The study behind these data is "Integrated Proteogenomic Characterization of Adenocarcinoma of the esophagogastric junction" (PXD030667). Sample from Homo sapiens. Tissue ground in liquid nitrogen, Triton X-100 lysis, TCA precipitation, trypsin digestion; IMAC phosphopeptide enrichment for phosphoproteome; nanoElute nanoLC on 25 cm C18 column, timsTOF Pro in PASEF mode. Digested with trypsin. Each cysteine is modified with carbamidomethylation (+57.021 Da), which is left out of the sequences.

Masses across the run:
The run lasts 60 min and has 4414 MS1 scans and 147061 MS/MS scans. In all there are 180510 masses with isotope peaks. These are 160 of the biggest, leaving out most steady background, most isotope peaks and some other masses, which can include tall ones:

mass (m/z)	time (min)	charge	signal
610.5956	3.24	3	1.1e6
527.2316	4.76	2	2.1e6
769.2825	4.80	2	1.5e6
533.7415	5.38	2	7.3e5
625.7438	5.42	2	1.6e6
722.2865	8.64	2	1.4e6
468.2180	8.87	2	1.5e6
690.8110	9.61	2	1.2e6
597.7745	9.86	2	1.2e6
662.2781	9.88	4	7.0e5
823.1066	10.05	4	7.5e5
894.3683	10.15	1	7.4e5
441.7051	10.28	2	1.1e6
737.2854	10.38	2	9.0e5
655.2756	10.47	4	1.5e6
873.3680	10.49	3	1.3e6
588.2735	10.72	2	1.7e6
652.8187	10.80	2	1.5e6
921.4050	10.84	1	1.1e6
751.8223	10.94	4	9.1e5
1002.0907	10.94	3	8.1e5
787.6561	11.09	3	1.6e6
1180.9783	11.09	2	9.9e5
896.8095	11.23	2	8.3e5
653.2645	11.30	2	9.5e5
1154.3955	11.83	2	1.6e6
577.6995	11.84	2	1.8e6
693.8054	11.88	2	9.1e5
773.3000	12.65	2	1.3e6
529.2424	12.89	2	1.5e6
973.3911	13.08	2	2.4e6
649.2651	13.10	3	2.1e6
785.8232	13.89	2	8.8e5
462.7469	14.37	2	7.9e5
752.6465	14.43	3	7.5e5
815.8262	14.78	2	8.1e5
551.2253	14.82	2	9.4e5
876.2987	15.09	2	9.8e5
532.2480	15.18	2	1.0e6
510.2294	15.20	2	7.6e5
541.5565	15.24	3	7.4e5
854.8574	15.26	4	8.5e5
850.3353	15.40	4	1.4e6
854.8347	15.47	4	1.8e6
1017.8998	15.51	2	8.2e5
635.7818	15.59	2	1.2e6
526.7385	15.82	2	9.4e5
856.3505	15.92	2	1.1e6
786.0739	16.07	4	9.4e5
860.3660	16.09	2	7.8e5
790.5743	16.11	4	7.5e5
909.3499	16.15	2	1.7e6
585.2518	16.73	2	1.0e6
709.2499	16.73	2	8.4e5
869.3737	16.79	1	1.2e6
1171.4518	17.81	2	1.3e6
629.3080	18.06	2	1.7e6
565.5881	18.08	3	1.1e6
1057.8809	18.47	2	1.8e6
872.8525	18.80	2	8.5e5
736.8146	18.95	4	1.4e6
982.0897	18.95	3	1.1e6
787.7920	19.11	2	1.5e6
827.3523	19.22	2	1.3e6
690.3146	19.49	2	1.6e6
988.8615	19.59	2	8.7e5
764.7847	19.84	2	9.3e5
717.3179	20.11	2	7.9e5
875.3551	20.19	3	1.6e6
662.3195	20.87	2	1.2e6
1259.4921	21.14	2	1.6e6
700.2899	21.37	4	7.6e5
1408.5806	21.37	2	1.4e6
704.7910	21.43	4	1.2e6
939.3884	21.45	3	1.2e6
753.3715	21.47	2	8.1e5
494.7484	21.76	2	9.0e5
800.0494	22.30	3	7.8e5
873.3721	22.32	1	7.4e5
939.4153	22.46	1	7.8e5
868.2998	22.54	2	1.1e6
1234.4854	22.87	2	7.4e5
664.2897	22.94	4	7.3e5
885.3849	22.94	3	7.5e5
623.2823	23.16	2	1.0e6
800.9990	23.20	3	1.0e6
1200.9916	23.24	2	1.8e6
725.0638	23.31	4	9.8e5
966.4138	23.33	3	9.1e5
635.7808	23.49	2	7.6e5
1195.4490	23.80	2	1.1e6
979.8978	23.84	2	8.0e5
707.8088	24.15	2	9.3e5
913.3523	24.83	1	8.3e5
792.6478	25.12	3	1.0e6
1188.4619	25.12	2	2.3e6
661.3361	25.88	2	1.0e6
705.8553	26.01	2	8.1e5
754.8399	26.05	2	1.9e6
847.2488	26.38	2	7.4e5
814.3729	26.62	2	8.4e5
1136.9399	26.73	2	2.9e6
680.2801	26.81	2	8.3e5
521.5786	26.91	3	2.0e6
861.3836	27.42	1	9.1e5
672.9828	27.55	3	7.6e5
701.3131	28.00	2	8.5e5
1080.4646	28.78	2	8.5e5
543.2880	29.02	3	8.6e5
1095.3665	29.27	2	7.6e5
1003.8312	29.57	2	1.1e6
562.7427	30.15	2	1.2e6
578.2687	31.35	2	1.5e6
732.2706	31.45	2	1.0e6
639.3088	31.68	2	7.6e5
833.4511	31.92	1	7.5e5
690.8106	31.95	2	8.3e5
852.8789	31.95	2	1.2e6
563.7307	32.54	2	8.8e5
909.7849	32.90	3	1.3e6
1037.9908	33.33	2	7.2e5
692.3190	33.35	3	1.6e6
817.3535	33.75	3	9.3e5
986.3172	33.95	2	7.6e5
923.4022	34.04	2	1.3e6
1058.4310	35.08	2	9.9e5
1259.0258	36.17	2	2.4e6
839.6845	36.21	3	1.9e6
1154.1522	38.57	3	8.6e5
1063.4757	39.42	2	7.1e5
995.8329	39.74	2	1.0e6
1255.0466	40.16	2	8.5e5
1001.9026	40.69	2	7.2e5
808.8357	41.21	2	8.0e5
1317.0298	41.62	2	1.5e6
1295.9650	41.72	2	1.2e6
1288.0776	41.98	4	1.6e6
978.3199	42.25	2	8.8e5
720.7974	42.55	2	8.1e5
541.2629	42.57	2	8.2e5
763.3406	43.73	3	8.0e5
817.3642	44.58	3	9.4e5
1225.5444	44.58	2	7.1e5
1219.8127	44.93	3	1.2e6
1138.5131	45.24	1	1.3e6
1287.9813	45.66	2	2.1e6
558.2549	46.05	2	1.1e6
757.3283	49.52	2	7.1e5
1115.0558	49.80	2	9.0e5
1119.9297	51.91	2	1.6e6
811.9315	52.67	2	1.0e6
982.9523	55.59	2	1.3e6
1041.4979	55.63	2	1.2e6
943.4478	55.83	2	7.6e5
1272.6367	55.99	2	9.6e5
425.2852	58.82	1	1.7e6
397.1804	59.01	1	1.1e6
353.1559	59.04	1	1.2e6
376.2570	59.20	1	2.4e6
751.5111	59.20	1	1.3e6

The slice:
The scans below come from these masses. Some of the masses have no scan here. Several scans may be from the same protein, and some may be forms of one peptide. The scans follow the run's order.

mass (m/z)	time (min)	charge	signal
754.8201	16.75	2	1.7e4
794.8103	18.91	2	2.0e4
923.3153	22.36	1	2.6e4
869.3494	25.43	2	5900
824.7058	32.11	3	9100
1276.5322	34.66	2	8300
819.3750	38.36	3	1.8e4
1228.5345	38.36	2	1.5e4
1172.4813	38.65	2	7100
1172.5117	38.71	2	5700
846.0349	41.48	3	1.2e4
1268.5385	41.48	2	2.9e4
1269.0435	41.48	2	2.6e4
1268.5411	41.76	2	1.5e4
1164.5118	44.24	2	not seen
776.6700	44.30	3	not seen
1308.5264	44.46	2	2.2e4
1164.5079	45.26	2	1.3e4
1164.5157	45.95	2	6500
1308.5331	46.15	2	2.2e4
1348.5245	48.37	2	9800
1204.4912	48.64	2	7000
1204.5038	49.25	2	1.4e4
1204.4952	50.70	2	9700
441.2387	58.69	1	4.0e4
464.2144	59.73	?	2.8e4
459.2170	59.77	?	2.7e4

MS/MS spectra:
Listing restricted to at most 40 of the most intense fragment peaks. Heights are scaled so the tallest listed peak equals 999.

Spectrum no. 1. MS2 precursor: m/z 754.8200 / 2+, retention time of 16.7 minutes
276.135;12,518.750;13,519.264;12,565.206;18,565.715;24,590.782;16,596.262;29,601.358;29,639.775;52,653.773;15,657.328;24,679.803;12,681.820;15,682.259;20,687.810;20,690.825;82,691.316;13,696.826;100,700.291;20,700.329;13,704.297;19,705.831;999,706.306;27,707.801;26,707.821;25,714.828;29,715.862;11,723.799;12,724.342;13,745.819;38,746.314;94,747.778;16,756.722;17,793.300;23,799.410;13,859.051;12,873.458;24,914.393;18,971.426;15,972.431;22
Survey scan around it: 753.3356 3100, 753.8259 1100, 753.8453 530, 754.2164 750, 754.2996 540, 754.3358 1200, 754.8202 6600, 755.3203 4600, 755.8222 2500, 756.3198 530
Annotation: y11-98^2 590.782, y10^2 596.262, y11^2 639.775, b7 682.259, y12^2 704.297, parent-98^2 705.831, parent-18^2 745.819, parent-17^2 746.314, b8-18 793.300, y8-98 873.458, y7 914.393, y8 971.426
Best candidate: TESGYGSESS(ph)LRR (low, 45%) or TESGYGSES(ph)SLRR (low, 45%) or TESGYGS(ph)ESSLRR (very low, 10%)
The site of the modification is ambiguous.
From: Ceramide transfer protein (CERT1, Q9Y5P4)

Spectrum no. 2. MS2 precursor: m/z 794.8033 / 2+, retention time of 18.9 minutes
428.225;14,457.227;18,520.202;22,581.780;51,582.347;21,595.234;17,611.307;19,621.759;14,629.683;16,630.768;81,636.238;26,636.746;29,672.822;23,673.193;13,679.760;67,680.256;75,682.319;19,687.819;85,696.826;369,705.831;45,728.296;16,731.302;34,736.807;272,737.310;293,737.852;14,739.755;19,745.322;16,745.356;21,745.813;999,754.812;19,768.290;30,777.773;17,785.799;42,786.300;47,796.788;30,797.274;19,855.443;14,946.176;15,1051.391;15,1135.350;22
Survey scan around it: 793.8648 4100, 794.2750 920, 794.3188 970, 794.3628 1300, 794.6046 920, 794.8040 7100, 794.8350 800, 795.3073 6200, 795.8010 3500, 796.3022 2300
Annotation: b5-18 520.202, b6 595.234, y4 611.307, y11-98^2 630.768, y10^2 636.238, y11^2 679.760, y11^2 13C 680.256, parent-98^2 745.813, parent-18^2 785.799, parent-17^2 786.300, y8 1051.391
Best candidate: TESGYGS(ph)ESS(ph)LRR (very low, 35%) or TESGYGSES(ph)S(ph)LRR (very low, 30%) or TESGYGS(ph)ES(ph)SLRR (very low, 20%)
The site of the modification is ambiguous.
From: Ceramide transfer protein (CERT1, Q9Y5P4)

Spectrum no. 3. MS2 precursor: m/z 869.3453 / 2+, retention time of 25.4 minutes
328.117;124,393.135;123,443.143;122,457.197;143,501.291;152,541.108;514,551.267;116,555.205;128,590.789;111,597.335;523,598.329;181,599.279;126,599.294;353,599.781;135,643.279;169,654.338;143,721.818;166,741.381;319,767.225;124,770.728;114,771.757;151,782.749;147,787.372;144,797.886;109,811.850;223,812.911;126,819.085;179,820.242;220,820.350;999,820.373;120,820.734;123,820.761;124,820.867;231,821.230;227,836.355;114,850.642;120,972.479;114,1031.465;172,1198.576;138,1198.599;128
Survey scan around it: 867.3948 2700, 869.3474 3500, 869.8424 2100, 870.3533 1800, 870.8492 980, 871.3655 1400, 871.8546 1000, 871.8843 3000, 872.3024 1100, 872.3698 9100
Annotation: b3-98 328.117, b4-98 443.143, b4 541.108, y5 597.335, y11^2 599.294, y7 741.381, b6 767.225, parent-98^2 820.350
Best candidate: S(ph)EEDPETESGPPVER (low, 55%) or another sequence or form (low, 45%)
From: Ceramide transfer protein (CERT1, Q9Y5P4), if the peptide is right

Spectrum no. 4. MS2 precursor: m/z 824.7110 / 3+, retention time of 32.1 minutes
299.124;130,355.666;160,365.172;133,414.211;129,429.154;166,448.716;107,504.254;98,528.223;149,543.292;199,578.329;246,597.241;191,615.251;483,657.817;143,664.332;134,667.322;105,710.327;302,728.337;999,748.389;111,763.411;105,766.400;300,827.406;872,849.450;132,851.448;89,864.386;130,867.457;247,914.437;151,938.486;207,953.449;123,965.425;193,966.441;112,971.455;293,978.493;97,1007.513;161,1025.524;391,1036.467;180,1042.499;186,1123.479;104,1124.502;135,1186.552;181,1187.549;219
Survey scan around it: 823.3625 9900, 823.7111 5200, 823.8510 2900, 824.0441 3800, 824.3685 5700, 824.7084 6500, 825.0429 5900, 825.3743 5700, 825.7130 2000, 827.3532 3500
Annotation: b6-18^2 299.124, b7-18^2 355.666, b8^2 414.211, b4 429.154, b9-18^2 448.716, b5 528.223, y5-98 578.329, b6-18 597.241, b6 615.251, b7-18 710.327, b7 728.337, b8-64 763.411, y7-98 766.400, b8 827.406, y7 864.386, y8-98 867.457, b9 914.437, y9-98 938.486, b10-18 953.449, y8 965.425, b10 971.455, b11-64 978.493, y10-98 1025.524, y9 1036.467, b11 1042.499, b13 1186.552, b13 13C 1187.549
Best candidate: HGSM(ox)VSLVSGASGYSATSTSS(ph)FKK (low, 50%) or HGSM(ox)VSLVSGASGYSATSTS(ph)SFKK (low, 40%)
The site of the modification is ambiguous.
From: Ceramide transfer protein (CERT1, Q9Y5P4)

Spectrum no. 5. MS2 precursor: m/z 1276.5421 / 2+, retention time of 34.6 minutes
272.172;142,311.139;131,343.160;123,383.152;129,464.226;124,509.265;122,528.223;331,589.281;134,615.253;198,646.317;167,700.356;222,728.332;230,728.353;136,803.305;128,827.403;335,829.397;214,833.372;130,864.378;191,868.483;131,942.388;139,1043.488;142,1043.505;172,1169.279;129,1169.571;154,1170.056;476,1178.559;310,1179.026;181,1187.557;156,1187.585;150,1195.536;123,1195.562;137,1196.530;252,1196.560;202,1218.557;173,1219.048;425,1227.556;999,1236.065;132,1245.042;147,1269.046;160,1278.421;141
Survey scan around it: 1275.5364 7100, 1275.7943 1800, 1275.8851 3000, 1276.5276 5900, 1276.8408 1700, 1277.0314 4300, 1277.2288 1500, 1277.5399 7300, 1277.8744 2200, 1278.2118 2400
Annotation: b5-64 464.226, b5 528.223, y4 589.281, b6 615.253, b7 728.332, b8 827.403, y7 864.378, parent-98^2 1227.556
Best candidate: HGSM(ox)VSLVS(ph)GASGYSATSTSS(ph)FKK (very low, 10%) or HGSM(ox)VSLVS(ph)GASGYSATSTS(ph)SFKK (very low, 5%) or HGSM(ox)VSLVSGAS(ph)GYSATSTSS(ph)FKK (very low, 5%) or HGSM(ox)VSLVSGASGYS(ph)ATSTSS(ph)FKK (very low, 5%) or another sequence or form (moderate, 75%)
The site of the modification is ambiguous.
From: Ceramide transfer protein (CERT1, Q9Y5P4), if the peptide is right

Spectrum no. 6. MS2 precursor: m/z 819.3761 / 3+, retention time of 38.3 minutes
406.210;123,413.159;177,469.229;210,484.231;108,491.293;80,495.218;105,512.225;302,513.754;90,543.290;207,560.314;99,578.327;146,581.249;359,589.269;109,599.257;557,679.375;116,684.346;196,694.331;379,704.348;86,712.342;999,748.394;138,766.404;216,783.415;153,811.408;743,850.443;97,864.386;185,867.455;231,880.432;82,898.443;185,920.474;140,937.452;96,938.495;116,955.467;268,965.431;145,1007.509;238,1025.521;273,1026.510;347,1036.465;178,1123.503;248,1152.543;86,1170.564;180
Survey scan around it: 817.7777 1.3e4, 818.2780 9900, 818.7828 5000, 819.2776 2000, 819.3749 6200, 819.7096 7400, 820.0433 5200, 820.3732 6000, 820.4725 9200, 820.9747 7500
Annotation: b8^2 406.210, b4 413.159, b10-18^2 469.229, a5 484.231, y4-98 491.293, b5 512.225, b11^2 513.754, y5-98 578.327, b6-18 581.249, y4 589.269, b6 599.257, y6-98 679.375, a7 684.346, b7-18 694.331, b7 712.342, y7-98 766.404, a8 783.415, b8 811.408, y7 864.386, y8-98 867.455, b9-18 880.432, b9 898.443, b10-18 937.452, y9-98 938.495, b10 955.467, y8 965.431, y10-98 1025.521, b11 1026.510, y9 1036.465, y10 1123.503, b13-18 1152.543, b13 1170.564
Best candidate: HGSMVSLVSGASGYSATSTSS(ph)FKK (high, 85%) or HGSMVSLVSGASGYSATSTS(ph)SFKK (very low, 10%)
The site of the modification is ambiguous.
From: Ceramide transfer protein (CERT1, Q9Y5P4)

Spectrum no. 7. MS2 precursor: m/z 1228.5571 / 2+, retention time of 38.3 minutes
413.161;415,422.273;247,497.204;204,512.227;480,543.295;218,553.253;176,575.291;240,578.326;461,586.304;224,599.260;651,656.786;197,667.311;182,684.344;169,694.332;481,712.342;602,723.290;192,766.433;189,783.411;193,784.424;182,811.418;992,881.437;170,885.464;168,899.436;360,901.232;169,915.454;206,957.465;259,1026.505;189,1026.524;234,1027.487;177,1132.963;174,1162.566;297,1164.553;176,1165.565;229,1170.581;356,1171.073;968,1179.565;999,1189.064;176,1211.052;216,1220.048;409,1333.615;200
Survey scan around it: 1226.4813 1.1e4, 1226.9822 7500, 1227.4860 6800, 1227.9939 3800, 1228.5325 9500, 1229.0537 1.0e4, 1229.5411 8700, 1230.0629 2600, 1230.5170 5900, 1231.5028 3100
The same neutral mass as scan 6, in a different charge state and at about the same time. A modification may sit on another residue here, which would move the fragments between the two sites. Recurring here: that scan's b4, b5, b6, b7, b8 and b11.
Annotation: b4 413.161, y3 422.273, b5 512.227, y5-18 578.326, b6 599.260, b14^2 667.311, a7 684.344, b7-18 694.332, b7 712.342, a8 783.411, y7 784.424, b8 811.418, y8 885.464, b11 1026.505, parent-98^2 1179.565, parent-17^2 1220.048, b14 1333.615
Best candidate: HGSMVSLVSGASGYS(ph)ATSTSSFKK (moderate, 65%) or HGSMVSLVSGAS(ph)GYSATSTSSFKK (very low, 5%) or another sequence or form (very low, 30%)
The site of the modification is ambiguous.
From: Ceramide transfer protein (CERT1, Q9Y5P4), if the peptide is right

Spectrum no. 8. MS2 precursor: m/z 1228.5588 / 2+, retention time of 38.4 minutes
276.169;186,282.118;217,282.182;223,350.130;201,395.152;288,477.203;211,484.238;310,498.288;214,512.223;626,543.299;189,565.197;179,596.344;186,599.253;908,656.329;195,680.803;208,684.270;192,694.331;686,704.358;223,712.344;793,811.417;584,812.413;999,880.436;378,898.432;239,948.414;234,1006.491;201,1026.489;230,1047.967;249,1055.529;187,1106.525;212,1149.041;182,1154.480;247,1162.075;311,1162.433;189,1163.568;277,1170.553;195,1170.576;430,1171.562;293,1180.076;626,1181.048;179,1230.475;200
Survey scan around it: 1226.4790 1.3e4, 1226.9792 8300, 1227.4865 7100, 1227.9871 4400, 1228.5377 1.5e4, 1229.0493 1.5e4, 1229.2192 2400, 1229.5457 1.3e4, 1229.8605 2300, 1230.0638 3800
Annotation: int(FK) 276.169, b3 282.118, b4-18 395.152, b5 512.223, y5 596.344, b6 599.253, b7-18 694.331, b7 712.344, b8 811.417, b9-18 880.436, b9 898.432, b11 1026.489, b23-98^2 1106.525, b13 1170.553
Best candidate: HGSMVSLVSGASGYS(ph)ATSTSSFKK (very low, 25%) or HGSMVSLVSGASGYSATS(ph)TSSFKK (very low, 15%) or HGSMVSLVSGASGYSATST(ph)SSFKK (very low, 10%) or HGSMVSLVSGASGYSATSTSS(ph)FKK (very low, 10%) or another sequence or form (low, 40%)
The site of the modification is ambiguous.
From: Ceramide transfer protein (CERT1, Q9Y5P4), if the peptide is right

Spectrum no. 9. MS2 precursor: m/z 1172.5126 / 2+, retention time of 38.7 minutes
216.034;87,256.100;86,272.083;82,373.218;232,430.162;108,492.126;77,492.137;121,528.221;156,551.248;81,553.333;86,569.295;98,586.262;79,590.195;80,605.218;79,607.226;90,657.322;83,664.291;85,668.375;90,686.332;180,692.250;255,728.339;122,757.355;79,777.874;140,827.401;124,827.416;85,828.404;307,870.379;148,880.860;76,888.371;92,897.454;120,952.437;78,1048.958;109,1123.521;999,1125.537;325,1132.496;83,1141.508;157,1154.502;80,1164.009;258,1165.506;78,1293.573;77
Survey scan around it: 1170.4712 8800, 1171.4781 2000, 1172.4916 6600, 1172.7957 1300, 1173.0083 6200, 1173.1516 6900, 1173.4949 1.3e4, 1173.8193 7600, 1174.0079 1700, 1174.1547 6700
Annotation: b5 528.221, y5 569.295, b7 728.339, y7 757.355, b8 827.401, y8 828.404, b18^2 888.371, parent-98^2 1123.521, parent-17^2 1164.009, y13 1293.573
Best candidate: HGSM(ox)VSLVS(ph)GASGYSATSTSSFK (very low, 30%) or HGSM(ox)VSLVSGASGYS(ph)ATSTSSFK (very low, 30%) or HGSM(ox)VSLVSGAS(ph)GYSATSTSSFK (very low, 20%) or another sequence or form (very low, 20%)
The site of the modification is ambiguous.
From: Ceramide transfer protein (CERT1, Q9Y5P4), if the peptide is right

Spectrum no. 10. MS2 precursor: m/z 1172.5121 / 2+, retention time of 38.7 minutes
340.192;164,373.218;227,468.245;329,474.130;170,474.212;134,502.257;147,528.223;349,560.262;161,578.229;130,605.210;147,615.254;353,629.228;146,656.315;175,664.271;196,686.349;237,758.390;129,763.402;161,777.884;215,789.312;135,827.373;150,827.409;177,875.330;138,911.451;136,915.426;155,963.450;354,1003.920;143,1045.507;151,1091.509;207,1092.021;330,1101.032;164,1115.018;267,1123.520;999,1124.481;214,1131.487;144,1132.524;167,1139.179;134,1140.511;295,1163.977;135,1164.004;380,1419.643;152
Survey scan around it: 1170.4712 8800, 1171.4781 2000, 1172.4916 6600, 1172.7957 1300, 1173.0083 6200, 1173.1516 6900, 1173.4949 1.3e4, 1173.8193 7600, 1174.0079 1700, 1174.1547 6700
Annotation: y4 468.245, b5 528.223, b6 615.254, y6 656.315, b8 827.409, y9 915.426, parent-98^2 1123.520, parent-64^2 1140.511, parent-17^2 1164.004, y15-98 1419.643
Best candidate: HGSM(ox)VSLVSGAS(ph)GYSATSTSSFK (low, 45%) or HGSM(ox)VSLVS(ph)GASGYSATSTSSFK (very low, 35%) or HGSM(ox)VSLVSGASGYS(ph)ATSTSSFK (very low, 5%) or another sequence or form (very low, 15%)
The site of the modification is ambiguous.
From: Ceramide transfer protein (CERT1, Q9Y5P4)

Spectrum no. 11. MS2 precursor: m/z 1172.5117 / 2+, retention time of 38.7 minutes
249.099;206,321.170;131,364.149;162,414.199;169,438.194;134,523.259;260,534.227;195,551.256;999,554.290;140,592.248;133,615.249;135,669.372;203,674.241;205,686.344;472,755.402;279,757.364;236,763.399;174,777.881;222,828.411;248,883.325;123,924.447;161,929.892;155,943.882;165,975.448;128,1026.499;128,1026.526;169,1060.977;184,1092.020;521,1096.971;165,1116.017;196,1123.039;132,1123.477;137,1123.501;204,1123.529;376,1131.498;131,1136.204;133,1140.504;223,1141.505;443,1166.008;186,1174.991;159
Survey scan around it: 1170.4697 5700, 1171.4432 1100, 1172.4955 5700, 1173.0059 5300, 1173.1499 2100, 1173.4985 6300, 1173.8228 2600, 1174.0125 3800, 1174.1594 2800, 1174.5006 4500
Annotation: b6-64 551.256, b6 615.249, y7 757.364, y8 828.411, b19-18^2 929.892, y21-98^2 1026.499, parent-98^2 1123.529
Best candidate: HGSM(ox)VSLVS(ph)GASGYSATSTSSFK (very low, 15%) or HGSM(ox)VSLVSGAS(ph)GYSATSTSSFK (very low, 10%) or HGS(ph)M(ox)VSLVSGASGYSATSTSSFK (very low, 10%) or HGSM(ox)VSLVSGASGYS(ph)ATSTSSFK (very low, 10%) or another sequence or form (low, 55%)
The site of the modification is ambiguous.
From: Ceramide transfer protein (CERT1, Q9Y5P4), if the peptide is right

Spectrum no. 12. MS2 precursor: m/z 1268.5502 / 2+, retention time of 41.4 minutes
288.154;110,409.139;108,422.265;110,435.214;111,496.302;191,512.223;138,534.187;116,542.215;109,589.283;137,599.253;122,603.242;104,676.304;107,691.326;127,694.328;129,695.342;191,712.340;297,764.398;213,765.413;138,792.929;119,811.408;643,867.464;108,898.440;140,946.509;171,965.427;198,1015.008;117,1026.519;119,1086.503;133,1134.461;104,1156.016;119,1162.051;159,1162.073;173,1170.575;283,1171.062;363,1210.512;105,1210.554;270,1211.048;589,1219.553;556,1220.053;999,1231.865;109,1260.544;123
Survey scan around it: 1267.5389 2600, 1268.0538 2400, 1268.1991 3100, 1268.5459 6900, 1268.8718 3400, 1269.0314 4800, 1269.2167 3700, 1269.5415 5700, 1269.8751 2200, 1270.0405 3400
Annotation: b5 512.223, b6 599.253, y5 676.304, b7-18 694.328, b7 712.340, b8 811.408, y8-98 867.464, b9 898.440, y8 965.427, parent-98^2 1219.553, parent-98^2 13C 1220.053
Best candidate: HGSMVSLVSGAS(ph)GYSATSTSS(ph)FKK (very low, 20%) or HGSMVSLVSGAS(ph)GYSATSTS(ph)SFKK (very low, 15%) or HGSMVSLVSGASGY(ph)SATSTSS(ph)FKK (very low, 10%) or HGSMVSLVSGASGYS(ph)ATSTSS(ph)FKK (very low, 10%) or another sequence or form (low, 45%)
The site of the modification is ambiguous.
From: Ceramide transfer protein (CERT1, Q9Y5P4), if the peptide is right

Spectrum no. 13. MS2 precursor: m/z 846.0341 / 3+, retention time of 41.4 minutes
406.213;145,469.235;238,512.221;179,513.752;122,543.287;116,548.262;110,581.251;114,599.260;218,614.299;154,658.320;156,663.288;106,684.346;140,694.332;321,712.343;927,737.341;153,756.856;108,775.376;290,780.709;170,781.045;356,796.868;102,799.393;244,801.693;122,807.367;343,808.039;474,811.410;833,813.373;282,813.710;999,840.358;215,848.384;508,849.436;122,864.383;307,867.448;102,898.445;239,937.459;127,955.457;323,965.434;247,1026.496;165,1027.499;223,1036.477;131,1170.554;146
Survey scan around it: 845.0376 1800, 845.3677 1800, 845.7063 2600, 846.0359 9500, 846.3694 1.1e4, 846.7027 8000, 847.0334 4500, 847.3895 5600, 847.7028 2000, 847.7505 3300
Annotation: b8^2 406.213, b10-18^2 469.235, b5 512.221, b11^2 513.752, b12-18^2 548.262, b6-18 581.251, b6 599.260, y12-98^2 663.288, a7 684.346, b7-18 694.332, b7 712.343, b16-98^2 737.341, b8 811.410, parent-98^3 813.373, parent-17^3 840.358, y7 864.383, y8-98 867.448, b9 898.445, b10-18 937.459, b10 955.457, y8 965.434, b11 1026.496, y9 1036.477, b13 1170.554
Best candidate: HGSMVSLVSGASGYS(ph)ATSTSS(ph)FKK (very low, 30%) or HGSMVSLVSGASGYS(ph)ATSTS(ph)SFKK (very low, 30%) or HGSMVSLVSGASGYS(ph)ATS(ph)TSSFKK (very low, 10%) or HGSMVSLVSGASGYS(ph)ATST(ph)SSFKK (very low, 10%) or another sequence or form (very low, 20%)
The site of the modification is ambiguous.
From: Ceramide transfer protein (CERT1, Q9Y5P4), if the peptide is right

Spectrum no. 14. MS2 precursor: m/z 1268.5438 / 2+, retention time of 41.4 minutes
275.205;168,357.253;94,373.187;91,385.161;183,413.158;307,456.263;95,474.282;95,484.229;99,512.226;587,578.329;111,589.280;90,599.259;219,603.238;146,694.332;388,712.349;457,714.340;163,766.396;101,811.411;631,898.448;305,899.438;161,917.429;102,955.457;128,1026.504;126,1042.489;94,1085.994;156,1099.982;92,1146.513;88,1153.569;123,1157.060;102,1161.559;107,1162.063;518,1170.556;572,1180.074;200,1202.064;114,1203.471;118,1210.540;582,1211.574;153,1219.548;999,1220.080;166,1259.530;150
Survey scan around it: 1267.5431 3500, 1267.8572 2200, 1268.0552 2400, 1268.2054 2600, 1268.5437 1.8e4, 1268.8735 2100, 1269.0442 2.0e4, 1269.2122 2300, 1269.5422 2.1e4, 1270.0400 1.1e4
Annotation: y2 275.205, b4 413.158, a5 484.229, b5 512.226, y5-98 578.329, b6 599.259, b7-18 694.332, b7 712.349, y7-98 766.396, b8 811.411, b9 898.448, b10 955.457, b11 1026.504, b23-98^2 1146.513, b13 1170.556, y10 1203.471, parent-98^2 1219.548, parent-18^2 1259.530
Best candidate: HGSMVSLVSGASGYS(ph)ATSTS(ph)SFKK (very low, 20%) or HGSMVSLVSGASGYS(ph)ATSTSS(ph)FKK (very low, 20%) or HGSMVSLVSGASGYS(ph)ATS(ph)TSSFKK (very low, 5%) or HGSMVSLVSGASGYSATS(ph)TS(ph)SFKK (very low, 5%) or another sequence or form (low, 50%)
The site of the modification is ambiguous.
From: Ceramide transfer protein (CERT1, Q9Y5P4), if the peptide is right

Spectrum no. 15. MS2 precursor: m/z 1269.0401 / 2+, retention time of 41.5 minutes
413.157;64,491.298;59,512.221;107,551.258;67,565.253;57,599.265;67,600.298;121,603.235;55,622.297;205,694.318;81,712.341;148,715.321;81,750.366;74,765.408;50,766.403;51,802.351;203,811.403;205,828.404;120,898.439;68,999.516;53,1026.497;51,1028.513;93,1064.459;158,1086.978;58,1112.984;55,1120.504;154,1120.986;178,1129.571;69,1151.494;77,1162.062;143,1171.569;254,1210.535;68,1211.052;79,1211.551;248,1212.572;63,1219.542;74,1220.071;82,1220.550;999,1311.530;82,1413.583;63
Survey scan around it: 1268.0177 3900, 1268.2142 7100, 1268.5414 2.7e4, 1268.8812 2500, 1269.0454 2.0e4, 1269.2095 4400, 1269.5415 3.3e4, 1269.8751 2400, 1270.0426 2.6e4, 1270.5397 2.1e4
Annotation: b4 413.157, y4-98 491.298, b5 512.221, b6 599.265, b7-18 694.318, b7 712.341, y7-98 766.403, b8 811.403, b9 898.439, b11 1026.497, parent-98^2 1219.542, b14 1413.583
Best candidate: HGSMVSLVSGAS(ph)GYSATSTSS(ph)FKK isolated at M+1 (very low, 20%) or HGSMVSLVSGAS(ph)GYSATSTS(ph)SFKK isolated at M+1 (very low, 10%) or HGSMVSLVSGAS(ph)GYSATS(ph)TSSFKK isolated at M+1 (very low, 10%) or HGSMVSLVSGASGY(ph)SATSTSS(ph)FKK isolated at M+1 (very low, 10%) or another sequence or form (low, 50%)
The site of the modification is ambiguous.
From: Ceramide transfer protein (CERT1, Q9Y5P4), if the peptide is right

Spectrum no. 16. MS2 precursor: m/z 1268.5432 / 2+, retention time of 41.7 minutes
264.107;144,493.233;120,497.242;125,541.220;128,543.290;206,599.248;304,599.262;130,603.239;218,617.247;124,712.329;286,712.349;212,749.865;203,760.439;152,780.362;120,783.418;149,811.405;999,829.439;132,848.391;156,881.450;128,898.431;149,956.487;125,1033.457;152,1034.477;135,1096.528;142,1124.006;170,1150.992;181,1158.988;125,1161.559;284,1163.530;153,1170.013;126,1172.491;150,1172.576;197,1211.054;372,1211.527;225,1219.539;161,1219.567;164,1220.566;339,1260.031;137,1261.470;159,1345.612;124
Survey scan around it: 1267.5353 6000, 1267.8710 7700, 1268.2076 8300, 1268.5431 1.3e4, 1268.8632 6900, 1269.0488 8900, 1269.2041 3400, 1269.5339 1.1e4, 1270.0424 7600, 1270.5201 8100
Annotation: none
Best candidate: unidentified

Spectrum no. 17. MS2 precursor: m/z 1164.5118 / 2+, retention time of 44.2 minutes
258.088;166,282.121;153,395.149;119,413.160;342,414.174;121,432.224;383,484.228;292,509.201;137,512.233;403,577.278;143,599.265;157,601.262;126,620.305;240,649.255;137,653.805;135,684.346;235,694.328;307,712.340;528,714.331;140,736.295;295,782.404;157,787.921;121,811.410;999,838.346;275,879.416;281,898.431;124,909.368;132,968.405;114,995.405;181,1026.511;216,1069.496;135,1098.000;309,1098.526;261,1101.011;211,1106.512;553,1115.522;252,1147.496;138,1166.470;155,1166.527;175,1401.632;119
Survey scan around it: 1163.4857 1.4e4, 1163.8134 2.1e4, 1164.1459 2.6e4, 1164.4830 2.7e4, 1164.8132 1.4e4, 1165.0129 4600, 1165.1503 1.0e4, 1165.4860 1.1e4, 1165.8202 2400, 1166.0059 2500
Annotation: b3 282.121, b4-18 395.149, b4 413.160, b5 512.233, b6 599.265, y5 649.255, a7 684.346, b7-18 694.328, b7 712.340, y6 736.295, b8 811.410, b9 898.431, y9 995.405, b11 1026.511, parent-98^2 1115.522
Best candidate: HGSMVSLVSGASGYSATSTSS(ph)FK (very low, 30%) or HGSMVSLVSGASGYSATSTS(ph)SFK (very low, 30%) or HGSMVSLVSGASGYSATS(ph)TSSFK (very low, 15%) or HGSMVSLVSGASGYSATST(ph)SSFK (very low, 10%) or another sequence or form (very low, 15%)
The site of the modification is ambiguous.
From: Ceramide transfer protein (CERT1, Q9Y5P4)

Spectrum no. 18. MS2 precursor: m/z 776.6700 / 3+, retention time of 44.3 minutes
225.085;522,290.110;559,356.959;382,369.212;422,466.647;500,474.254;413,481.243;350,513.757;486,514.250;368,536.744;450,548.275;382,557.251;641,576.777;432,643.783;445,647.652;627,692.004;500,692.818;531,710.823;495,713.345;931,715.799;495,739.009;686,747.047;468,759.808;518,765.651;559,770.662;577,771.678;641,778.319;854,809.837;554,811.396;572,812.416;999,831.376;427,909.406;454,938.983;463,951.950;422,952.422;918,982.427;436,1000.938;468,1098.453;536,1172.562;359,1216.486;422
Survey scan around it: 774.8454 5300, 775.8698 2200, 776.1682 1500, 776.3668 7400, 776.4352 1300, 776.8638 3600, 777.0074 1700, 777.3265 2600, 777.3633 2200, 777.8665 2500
Annotation: b12-98^2 548.275, b13-98^2 576.777, y15-17^2 710.823, parent-18^3 770.662, y8-17 811.396, b18-98^2 831.376
Best candidate: HGSMVS(ph)LVSGASGYSATSTSSFK (very low, 30%) or GLAEVQQDGEAEEGAT(ph)SDGEKK (very low, 10%) or HGS(ph)MVSLVSGASGYSATSTSSFK (very low, 10%) or HGSMVSLVS(ph)GASGYSATSTSSFK (very low, 5%) or another sequence or form (low, 45%)
From: Ceramide transfer protein (CERT1, Q9Y5P4), if the peptide is right

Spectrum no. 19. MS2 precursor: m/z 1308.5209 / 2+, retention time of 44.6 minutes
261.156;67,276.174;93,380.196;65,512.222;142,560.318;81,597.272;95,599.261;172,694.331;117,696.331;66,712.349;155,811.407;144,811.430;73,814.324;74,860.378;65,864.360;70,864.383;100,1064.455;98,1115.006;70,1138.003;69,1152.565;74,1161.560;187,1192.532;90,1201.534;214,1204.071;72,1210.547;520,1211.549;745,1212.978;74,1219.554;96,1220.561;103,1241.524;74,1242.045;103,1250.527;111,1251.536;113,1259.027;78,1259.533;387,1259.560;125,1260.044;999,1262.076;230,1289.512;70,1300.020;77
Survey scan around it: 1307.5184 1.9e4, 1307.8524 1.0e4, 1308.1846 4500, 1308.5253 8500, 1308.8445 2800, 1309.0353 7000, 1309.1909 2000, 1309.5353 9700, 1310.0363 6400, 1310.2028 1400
Annotation: b5 512.222, b6 599.261, b7-18 694.331, b7 712.349, b8 811.407, y7 864.383, b13-98 1152.565, b13 1250.527, b13 13C 1251.536, parent-98^2 1259.533, parent-98^2 13C 1260.044, parent-17^2 1300.020
Best candidate: HGSMVSLVS(ph)GASGYS(ph)ATSTSS(ph)FKK (very low, 30%) or HGSMVSLVS(ph)GAS(ph)GYSATSTSS(ph)FKK (very low, 10%) or HGSMVSLVS(ph)GASGY(ph)SATSTSS(ph)FKK (very low, 5%) or HGSMVSLVS(ph)GASGYSAT(ph)STSS(ph)FKK (very low, 5%) or another sequence or form (low, 50%)
The site of the modification is ambiguous.
From: Ceramide transfer protein (CERT1, Q9Y5P4), if the peptide is right

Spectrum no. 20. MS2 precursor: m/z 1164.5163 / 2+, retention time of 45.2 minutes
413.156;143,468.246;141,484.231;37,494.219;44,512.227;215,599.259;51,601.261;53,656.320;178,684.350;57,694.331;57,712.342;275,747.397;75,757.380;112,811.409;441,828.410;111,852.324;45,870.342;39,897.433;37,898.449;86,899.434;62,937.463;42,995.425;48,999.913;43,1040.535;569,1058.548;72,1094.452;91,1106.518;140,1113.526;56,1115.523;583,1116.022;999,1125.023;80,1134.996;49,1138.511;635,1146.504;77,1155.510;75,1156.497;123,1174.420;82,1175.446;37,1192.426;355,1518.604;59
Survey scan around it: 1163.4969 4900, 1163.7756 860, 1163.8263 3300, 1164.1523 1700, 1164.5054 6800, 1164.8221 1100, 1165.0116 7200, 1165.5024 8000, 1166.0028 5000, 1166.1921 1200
Compared with scan 6, this peptide measures about 128.09 Da lighter. Shared peaks include scan 6's b4, b5, b6, b7, b8 and b9. Shifted by that mass: that scan's y10 to 995.425 (y9 here).
Annotation: b4 413.156, y4 468.246, a5 484.231, b5-18 494.219, b5 512.227, b6 599.259, y6 656.320, a7 684.350, b7-18 694.331, b7 712.342, y7 757.380, b8 811.409, y8 828.410, y9-98 897.433, b9 898.449, b10-18 937.463, y9 995.425, b12 1113.526, parent-98^2 1115.523, parent-98^2 13C 1116.022, parent-18^2 1155.510
Best candidate: HGSMVSLVSGASGYS(ph)ATSTSSFK (moderate, 70%) or HGSMVSLVSGAS(ph)GYSATSTSSFK (very low, 15%) or HGSMVSLVSGASGY(ph)SATSTSSFK (very low, 10%)
The site of the modification is ambiguous.
From: Ceramide transfer protein (CERT1, Q9Y5P4)

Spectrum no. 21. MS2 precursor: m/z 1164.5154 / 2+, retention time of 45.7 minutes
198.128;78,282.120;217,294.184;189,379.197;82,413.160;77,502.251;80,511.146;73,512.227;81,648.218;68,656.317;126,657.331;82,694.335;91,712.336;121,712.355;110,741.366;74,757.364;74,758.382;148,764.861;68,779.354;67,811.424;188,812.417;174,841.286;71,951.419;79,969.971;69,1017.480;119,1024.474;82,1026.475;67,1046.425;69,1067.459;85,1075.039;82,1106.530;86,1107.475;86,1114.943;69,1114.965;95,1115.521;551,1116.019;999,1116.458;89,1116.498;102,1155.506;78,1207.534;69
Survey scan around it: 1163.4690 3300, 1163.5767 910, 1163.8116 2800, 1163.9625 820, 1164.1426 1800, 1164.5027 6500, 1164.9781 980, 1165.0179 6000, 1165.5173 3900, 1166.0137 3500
Annotation: b3 282.120, y2 294.184, b4 413.160, b5 512.227, y6 656.317, b7-18 694.335, b7 712.336, y7 757.364, b8 811.424, y21^2 1067.459, parent-98^2 1115.521, parent-98^2 13C 1116.019, parent-18^2 1155.506
Best candidate: HGSMVSLVS(ph)GASGYSATSTSSFK (very low, 30%) or HGSMVSLVSGASGYS(ph)ATSTSSFK (very low, 25%) or HGSMVSLVSGAS(ph)GYSATSTSSFK (very low, 20%) or HGSMVSLVSGASGY(ph)SATSTSSFK (very low, 10%) or another sequence or form (very low, 15%)
The site of the modification is ambiguous.
From: Ceramide transfer protein (CERT1, Q9Y5P4)

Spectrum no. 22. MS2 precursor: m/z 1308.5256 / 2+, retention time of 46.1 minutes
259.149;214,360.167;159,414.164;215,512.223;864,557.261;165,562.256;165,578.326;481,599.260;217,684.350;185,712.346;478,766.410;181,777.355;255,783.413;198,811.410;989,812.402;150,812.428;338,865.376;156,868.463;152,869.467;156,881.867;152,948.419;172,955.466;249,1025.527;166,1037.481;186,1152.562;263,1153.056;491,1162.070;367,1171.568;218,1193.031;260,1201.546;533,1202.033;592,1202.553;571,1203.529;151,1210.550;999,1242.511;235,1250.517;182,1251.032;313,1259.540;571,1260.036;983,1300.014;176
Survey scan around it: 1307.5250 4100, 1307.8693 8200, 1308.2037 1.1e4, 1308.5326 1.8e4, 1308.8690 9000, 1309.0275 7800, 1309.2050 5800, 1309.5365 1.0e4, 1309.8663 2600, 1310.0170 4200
Annotation: b5 512.223, y5-98 578.326, b6 599.260, a7 684.350, b7 712.346, y7-98 766.410, y6 777.355, a8 783.413, b8 811.410, y8-17 948.419, b10 955.466, y10-98 1025.527, b13-98 1152.562, b13 1250.517, parent-98^2 1259.540, parent-98^2 13C 1260.036, parent-17^2 1300.014
Best candidate: HGSMVSLVSGAS(ph)GY(ph)SATSTSS(ph)FKK (low, 50%) or HGSMVSLVSGAS(ph)GY(ph)SATSTS(ph)SFKK (very low, 15%) or HGSMVSLVSGAS(ph)GYS(ph)ATST(ph)SSFKK (very low, 5%) or another sequence or form (very low, 30%)
The site of the modification is ambiguous.
From: Ceramide transfer protein (CERT1, Q9Y5P4), if the peptide is right

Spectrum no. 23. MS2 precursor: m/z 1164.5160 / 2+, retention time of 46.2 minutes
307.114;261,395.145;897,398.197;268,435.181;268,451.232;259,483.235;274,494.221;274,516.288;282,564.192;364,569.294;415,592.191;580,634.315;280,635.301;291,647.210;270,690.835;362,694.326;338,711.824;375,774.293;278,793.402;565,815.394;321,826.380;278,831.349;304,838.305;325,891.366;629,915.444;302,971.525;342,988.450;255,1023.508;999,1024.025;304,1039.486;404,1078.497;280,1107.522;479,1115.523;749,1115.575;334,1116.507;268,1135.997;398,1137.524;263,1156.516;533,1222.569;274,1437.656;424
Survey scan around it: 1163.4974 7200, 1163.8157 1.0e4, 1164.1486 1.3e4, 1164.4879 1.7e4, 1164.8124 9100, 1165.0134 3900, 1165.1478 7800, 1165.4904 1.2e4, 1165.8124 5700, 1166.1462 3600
Annotation: b4-98 395.145, b5-98 494.221, y5 569.294, b5 592.191, b7-98 694.326, b7-18 774.293, b8-98 793.402, b8 891.366, y9 915.444, y10 1078.497, parent-98^2 1115.523, y12 1222.569, y15 1437.656
Best candidate: HGS(ph)MVSLVSGASGYSATSTSSFK (high, 90%)
From: Ceramide transfer protein (CERT1, Q9Y5P4)

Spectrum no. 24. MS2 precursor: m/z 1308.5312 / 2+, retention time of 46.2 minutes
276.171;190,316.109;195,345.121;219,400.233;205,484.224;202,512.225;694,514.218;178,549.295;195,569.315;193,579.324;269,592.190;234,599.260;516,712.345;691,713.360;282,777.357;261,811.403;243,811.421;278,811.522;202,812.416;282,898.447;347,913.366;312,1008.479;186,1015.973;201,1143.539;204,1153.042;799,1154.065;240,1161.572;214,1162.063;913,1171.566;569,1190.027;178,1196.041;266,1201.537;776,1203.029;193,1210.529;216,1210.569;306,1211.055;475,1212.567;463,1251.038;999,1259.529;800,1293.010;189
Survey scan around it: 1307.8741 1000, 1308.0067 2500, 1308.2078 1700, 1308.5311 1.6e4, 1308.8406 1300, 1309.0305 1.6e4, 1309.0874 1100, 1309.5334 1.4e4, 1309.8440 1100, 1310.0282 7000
Annotation: b5 512.225, b6 599.260, b7 712.345, y6 777.357, b8 811.421, b9 898.447, parent-98^2 1259.529
Best candidate: HGSMVSLVSGAS(ph)GYSATS(ph)TSS(ph)FKK (very low, 20%) or HGSMVSLVSGAS(ph)GYS(ph)ATSTSS(ph)FKK (very low, 15%) or HGSMVSLVSGAS(ph)GYSATSTS(ph)S(ph)FKK (very low, 10%) or HGSMVSLVSGAS(ph)GY(ph)SATSTSS(ph)FKK (very low, 5%) or another sequence or form (low, 50%)
The site of the modification is ambiguous.
From: Ceramide transfer protein (CERT1, Q9Y5P4), if the peptide is right

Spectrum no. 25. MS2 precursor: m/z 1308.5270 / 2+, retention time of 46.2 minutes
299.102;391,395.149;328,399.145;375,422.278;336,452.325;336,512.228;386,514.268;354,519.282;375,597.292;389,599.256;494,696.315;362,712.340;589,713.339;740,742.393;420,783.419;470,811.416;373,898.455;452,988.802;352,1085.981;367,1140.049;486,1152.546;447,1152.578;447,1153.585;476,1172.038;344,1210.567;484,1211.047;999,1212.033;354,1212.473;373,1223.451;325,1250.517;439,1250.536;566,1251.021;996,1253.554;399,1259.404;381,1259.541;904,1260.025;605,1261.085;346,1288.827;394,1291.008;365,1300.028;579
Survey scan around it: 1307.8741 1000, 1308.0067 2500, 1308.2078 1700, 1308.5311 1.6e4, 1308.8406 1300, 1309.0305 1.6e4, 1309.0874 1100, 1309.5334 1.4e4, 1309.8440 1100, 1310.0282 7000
Annotation: b4-18 395.149, y3 422.278, b5 512.228, b6 599.256, b7 712.340, a8 783.419, b8 811.416, b9 898.455, b13-98 1152.546, b13 1250.517, parent-98^2 1259.541, parent-17^2 1300.028
Best candidate: HGSMVSLVSGAS(ph)GYS(ph)ATSTSS(ph)FKK (very low, 30%) or HGSMVSLVSGASGY(ph)S(ph)ATSTSS(ph)FKK (very low, 10%) or HGSMVSLVSGAS(ph)GYS(ph)ATS(ph)TSSFKK (very low, 10%) or HGSMVSLVSGAS(ph)GYS(ph)ATSTS(ph)SFKK (very low, 10%) or another sequence or form (low, 40%)
The site of the modification is ambiguous.
From: Ceramide transfer protein (CERT1, Q9Y5P4), if the peptide is right

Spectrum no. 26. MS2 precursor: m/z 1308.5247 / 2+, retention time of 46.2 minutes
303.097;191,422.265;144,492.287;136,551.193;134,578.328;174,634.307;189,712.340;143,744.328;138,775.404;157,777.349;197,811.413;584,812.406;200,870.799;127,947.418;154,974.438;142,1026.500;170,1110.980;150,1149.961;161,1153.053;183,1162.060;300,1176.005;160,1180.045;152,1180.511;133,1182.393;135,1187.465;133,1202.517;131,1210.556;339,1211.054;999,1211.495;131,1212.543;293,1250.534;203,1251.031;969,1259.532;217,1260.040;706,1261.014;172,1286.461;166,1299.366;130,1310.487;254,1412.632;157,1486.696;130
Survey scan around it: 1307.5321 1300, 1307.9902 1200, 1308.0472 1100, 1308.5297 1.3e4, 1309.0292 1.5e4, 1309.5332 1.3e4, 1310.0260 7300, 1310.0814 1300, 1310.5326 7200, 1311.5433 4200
Annotation: y5-98 578.328, b7 712.340, y6 777.349, b8 811.413, y8-98 947.418, b11 1026.500, y22^2 1211.495, b13 1250.534, parent-98^2 1259.532
Best candidate: HGSMVSLVSGAS(ph)GYSATS(ph)TSS(ph)FKK (very low, 15%) or HGSMVSLVSGAS(ph)GYSATS(ph)TS(ph)SFKK (very low, 10%) or HGSMVSLVSGASGYS(ph)ATS(ph)TSS(ph)FKK (very low, 10%) or HGSMVSLVSGAS(ph)GYSATST(ph)SS(ph)FKK (very low, 10%) or another sequence or form (low, 55%)
The site of the modification is ambiguous.
From: Ceramide transfer protein (CERT1, Q9Y5P4), if the peptide is right

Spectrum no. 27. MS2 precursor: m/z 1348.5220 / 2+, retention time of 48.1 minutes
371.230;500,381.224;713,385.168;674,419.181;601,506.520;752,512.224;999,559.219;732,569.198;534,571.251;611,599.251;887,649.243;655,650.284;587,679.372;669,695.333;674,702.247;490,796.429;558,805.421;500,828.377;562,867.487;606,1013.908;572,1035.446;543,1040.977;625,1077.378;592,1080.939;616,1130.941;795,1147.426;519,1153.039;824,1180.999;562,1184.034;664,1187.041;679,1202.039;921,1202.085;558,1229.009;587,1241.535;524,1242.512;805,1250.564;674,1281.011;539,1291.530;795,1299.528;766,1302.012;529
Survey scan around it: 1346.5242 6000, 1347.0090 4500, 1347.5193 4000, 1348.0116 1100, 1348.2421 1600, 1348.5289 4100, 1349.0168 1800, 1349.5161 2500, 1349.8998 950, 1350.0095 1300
Annotation: none
Best candidate: unknown

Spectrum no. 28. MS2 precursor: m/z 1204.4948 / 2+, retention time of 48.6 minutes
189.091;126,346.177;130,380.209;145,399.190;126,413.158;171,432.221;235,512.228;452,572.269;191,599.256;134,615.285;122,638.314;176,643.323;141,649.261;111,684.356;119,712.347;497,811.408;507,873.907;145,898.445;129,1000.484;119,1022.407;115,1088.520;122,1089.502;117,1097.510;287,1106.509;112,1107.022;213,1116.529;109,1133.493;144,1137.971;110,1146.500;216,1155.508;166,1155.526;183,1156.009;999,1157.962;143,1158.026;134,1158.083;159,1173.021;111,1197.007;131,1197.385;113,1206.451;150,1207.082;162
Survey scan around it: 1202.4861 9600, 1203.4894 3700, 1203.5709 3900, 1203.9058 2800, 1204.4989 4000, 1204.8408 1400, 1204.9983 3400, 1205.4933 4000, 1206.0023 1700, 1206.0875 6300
Annotation: b4 413.158, b5 512.228, b6 599.256, y6-98 638.314, y5 649.261, b7 712.347, b8 811.408, b9 898.445, parent-98^2 1155.508
Best candidate: HGSMVSLVSGAS(ph)GYSATSTSS(ph)FK (very low, 15%) or HGSMVSLVSGASGYS(ph)ATSTSS(ph)FK (very low, 15%) or HGSMVSLVSGAS(ph)GYSATSTS(ph)SFK (very low, 10%) or HGSMVSLVSGASGYS(ph)ATSTS(ph)SFK (very low, 10%) or another sequence or form (low, 50%)
The site of the modification is ambiguous.
From: Ceramide transfer protein (CERT1, Q9Y5P4), if the peptide is right

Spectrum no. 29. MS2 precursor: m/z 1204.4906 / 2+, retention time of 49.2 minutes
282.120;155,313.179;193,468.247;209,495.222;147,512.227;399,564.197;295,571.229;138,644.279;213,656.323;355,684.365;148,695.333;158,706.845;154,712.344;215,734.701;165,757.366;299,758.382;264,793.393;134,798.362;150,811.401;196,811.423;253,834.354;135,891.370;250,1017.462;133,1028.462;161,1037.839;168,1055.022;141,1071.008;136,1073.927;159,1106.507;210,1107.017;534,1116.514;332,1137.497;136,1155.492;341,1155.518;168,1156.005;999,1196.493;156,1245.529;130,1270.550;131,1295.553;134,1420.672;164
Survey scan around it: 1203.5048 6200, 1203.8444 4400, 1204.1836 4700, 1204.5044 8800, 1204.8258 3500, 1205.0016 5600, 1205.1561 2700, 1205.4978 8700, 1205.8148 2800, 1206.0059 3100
Annotation: b3 282.120, y4 468.247, b5 512.227, y6 656.323, b7 712.344, y7 757.366, b8-18 793.393, b8 811.423, parent-98^2 1155.518
Best candidate: HGSMVSLVS(ph)GASGYS(ph)ATSTSSFK (very low, 25%) or HGSMVSLVS(ph)GAS(ph)GYSATSTSSFK (very low, 20%) or HGSMVSLVSGAS(ph)GYS(ph)ATSTSSFK (very low, 10%) or HGSMVSLVS(ph)GASGY(ph)SATSTSSFK (very low, 10%) or another sequence or form (very low, 35%)
The site of the modification is ambiguous.
From: Ceramide transfer protein (CERT1, Q9Y5P4), if the peptide is right

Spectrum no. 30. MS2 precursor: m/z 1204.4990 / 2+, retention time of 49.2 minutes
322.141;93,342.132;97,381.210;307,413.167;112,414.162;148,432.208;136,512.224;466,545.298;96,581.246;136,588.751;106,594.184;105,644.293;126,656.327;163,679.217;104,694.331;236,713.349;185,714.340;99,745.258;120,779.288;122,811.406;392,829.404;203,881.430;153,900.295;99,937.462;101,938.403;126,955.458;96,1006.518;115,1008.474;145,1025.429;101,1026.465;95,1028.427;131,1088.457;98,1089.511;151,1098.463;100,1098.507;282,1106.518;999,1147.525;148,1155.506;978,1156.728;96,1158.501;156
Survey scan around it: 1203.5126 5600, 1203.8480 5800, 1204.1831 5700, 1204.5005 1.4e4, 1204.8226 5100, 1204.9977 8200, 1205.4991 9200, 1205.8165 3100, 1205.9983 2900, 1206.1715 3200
Annotation: y3 381.210, b5 512.224, b6-18 581.246, b7-18 694.331, b8 811.406, b10 955.458, parent-98^2 1155.506
Best candidate: HGSMVSLVSGAS(ph)GYS(ph)ATSTSSFK (very low, 15%) or HGSMVSLVSGAS(ph)GYSAT(ph)STSSFK (very low, 5%) or HGSMVSLVS(ph)GASGYS(ph)ATSTSSFK (very low, 5%) or HGSMVSLVSGAS(ph)GYSATSTS(ph)SFK (very low, 5%) or another sequence or form (moderate, 70%)
The site of the modification is ambiguous.
From: Ceramide transfer protein (CERT1, Q9Y5P4), if the peptide is right

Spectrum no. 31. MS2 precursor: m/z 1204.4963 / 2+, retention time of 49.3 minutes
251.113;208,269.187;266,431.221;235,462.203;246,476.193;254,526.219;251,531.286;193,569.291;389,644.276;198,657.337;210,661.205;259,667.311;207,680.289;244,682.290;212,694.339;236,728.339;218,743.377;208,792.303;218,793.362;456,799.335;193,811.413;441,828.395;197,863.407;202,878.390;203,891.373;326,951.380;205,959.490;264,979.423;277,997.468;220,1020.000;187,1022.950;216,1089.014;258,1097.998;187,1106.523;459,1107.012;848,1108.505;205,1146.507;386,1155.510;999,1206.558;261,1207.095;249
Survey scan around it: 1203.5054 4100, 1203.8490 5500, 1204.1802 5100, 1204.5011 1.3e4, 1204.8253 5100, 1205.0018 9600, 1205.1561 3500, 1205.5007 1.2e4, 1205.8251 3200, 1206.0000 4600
Annotation: none
Best candidate: unidentified

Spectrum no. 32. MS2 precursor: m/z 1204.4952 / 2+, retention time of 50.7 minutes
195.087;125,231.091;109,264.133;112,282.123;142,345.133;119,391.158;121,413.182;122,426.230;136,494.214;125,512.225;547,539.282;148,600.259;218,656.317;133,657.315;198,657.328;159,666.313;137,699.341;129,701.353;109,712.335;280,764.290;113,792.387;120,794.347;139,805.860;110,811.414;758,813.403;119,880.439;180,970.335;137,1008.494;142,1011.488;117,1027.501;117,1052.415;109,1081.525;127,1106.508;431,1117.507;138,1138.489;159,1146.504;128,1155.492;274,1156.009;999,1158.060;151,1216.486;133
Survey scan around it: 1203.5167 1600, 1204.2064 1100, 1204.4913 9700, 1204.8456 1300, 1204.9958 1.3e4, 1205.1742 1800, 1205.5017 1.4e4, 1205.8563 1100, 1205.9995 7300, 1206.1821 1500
Annotation: b2 195.087, b3 282.123, b5-18 494.214, b5 512.225, y6 656.317, b7 712.335, b8 811.414, b9-98 880.439, b11-98 1008.494, y11-98 1117.507, parent-98^2 1155.492
Best candidate: HGSMVSLVS(ph)GASGYS(ph)ATSTSSFK (very low, 30%) or HGSMVSLVS(ph)GASGYSAT(ph)STSSFK (very low, 15%) or HGSMVSLVSGAS(ph)GYS(ph)ATSTSSFK (very low, 10%) or HGSMVSLVS(ph)GASGYSATSTSS(ph)FK (very low, 5%) or another sequence or form (low, 40%)
The site of the modification is ambiguous.
From: Ceramide transfer protein (CERT1, Q9Y5P4), if the peptide is right

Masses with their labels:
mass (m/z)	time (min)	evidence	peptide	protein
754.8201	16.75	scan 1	TESGYGSESS(ph)LRR (site uncertain)	CERT1
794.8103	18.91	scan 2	TESGYGS(ph)ESS(ph)LRR (site uncertain)	CERT1
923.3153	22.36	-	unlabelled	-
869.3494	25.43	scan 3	S(ph)EEDPETESGPPVER (uncertain)	CERT1, if the peptide is right
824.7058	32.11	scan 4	HGSM(ox)VSLVSGASGYSATSTSS(ph)FKK (site uncertain)	CERT1
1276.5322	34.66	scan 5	HGSM(ox)VSLVS(ph)GASGYSATSTSS(ph)FKK (only a guess)	CERT1, if the peptide is right
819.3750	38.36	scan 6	HGSMVSLVSGASGYSATSTSS(ph)FKK (site uncertain)	CERT1
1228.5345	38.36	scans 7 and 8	HGSMVSLVSGASGYS(ph)ATSTSSFKK (uncertain)	CERT1, if the peptide is right
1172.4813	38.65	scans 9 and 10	HGSM(ox)VSLVSGAS(ph)GYSATSTSSFK (site uncertain)	CERT1
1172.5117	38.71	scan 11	HGSM(ox)VSLVS(ph)GASGYSATSTSSFK (only a guess)	CERT1, if the peptide is right
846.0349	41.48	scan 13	HGSMVSLVSGASGYS(ph)ATSTSS(ph)FKK (only a guess)	CERT1, if the peptide is right
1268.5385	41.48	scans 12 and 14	HGSMVSLVSGASGYS(ph)ATSTS(ph)SFKK (only a guess)	CERT1, if the peptide is right
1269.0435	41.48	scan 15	HGSMVSLVSGAS(ph)GYSATSTSS(ph)FKK isolated at M+1 (only a guess)	CERT1, if the peptide is right
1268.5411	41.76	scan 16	unlabelled	-
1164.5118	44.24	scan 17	HGSMVSLVSGASGYSATSTSS(ph)FK (site uncertain)	CERT1
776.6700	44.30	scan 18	HGSMVS(ph)LVSGASGYSATSTSSFK (only a guess)	CERT1, if the peptide is right
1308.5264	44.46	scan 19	HGSMVSLVS(ph)GASGYS(ph)ATSTSS(ph)FKK (only a guess)	CERT1, if the peptide is right
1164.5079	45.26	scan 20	HGSMVSLVSGASGYS(ph)ATSTSSFK (site uncertain)	CERT1
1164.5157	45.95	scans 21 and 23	HGS(ph)MVSLVSGASGYSATSTSSFK	CERT1
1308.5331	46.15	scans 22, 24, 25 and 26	HGSMVSLVSGAS(ph)GY(ph)SATSTSS(ph)FKK (only a guess)	CERT1, if the peptide is right
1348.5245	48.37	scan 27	unlabelled	-
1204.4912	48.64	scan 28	HGSMVSLVSGAS(ph)GYSATSTSS(ph)FK (only a guess)	CERT1, if the peptide is right
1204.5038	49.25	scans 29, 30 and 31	HGSMVSLVS(ph)GASGYS(ph)ATSTSSFK (only a guess)	CERT1, if the peptide is right
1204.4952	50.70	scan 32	HGSMVSLVS(ph)GASGYS(ph)ATSTSSFK (only a guess)	CERT1, if the peptide is right
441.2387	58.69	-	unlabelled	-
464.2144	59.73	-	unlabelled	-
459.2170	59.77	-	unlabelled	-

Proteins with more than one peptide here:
- Scans 1, 2, 4, 6, 10, 17, 20, 21 and 23: 3 peptides of Ceramide transfer protein (CERT1, Q9Y5P4). These scans cover residues 117-153 of its 624 residues. Scans 3, 5, 7, 8, 9, 11, 12, 13, 14, 15, 18, 19, 22, 24, 25, 26, 28, 29, 30 and 32 may belong here too.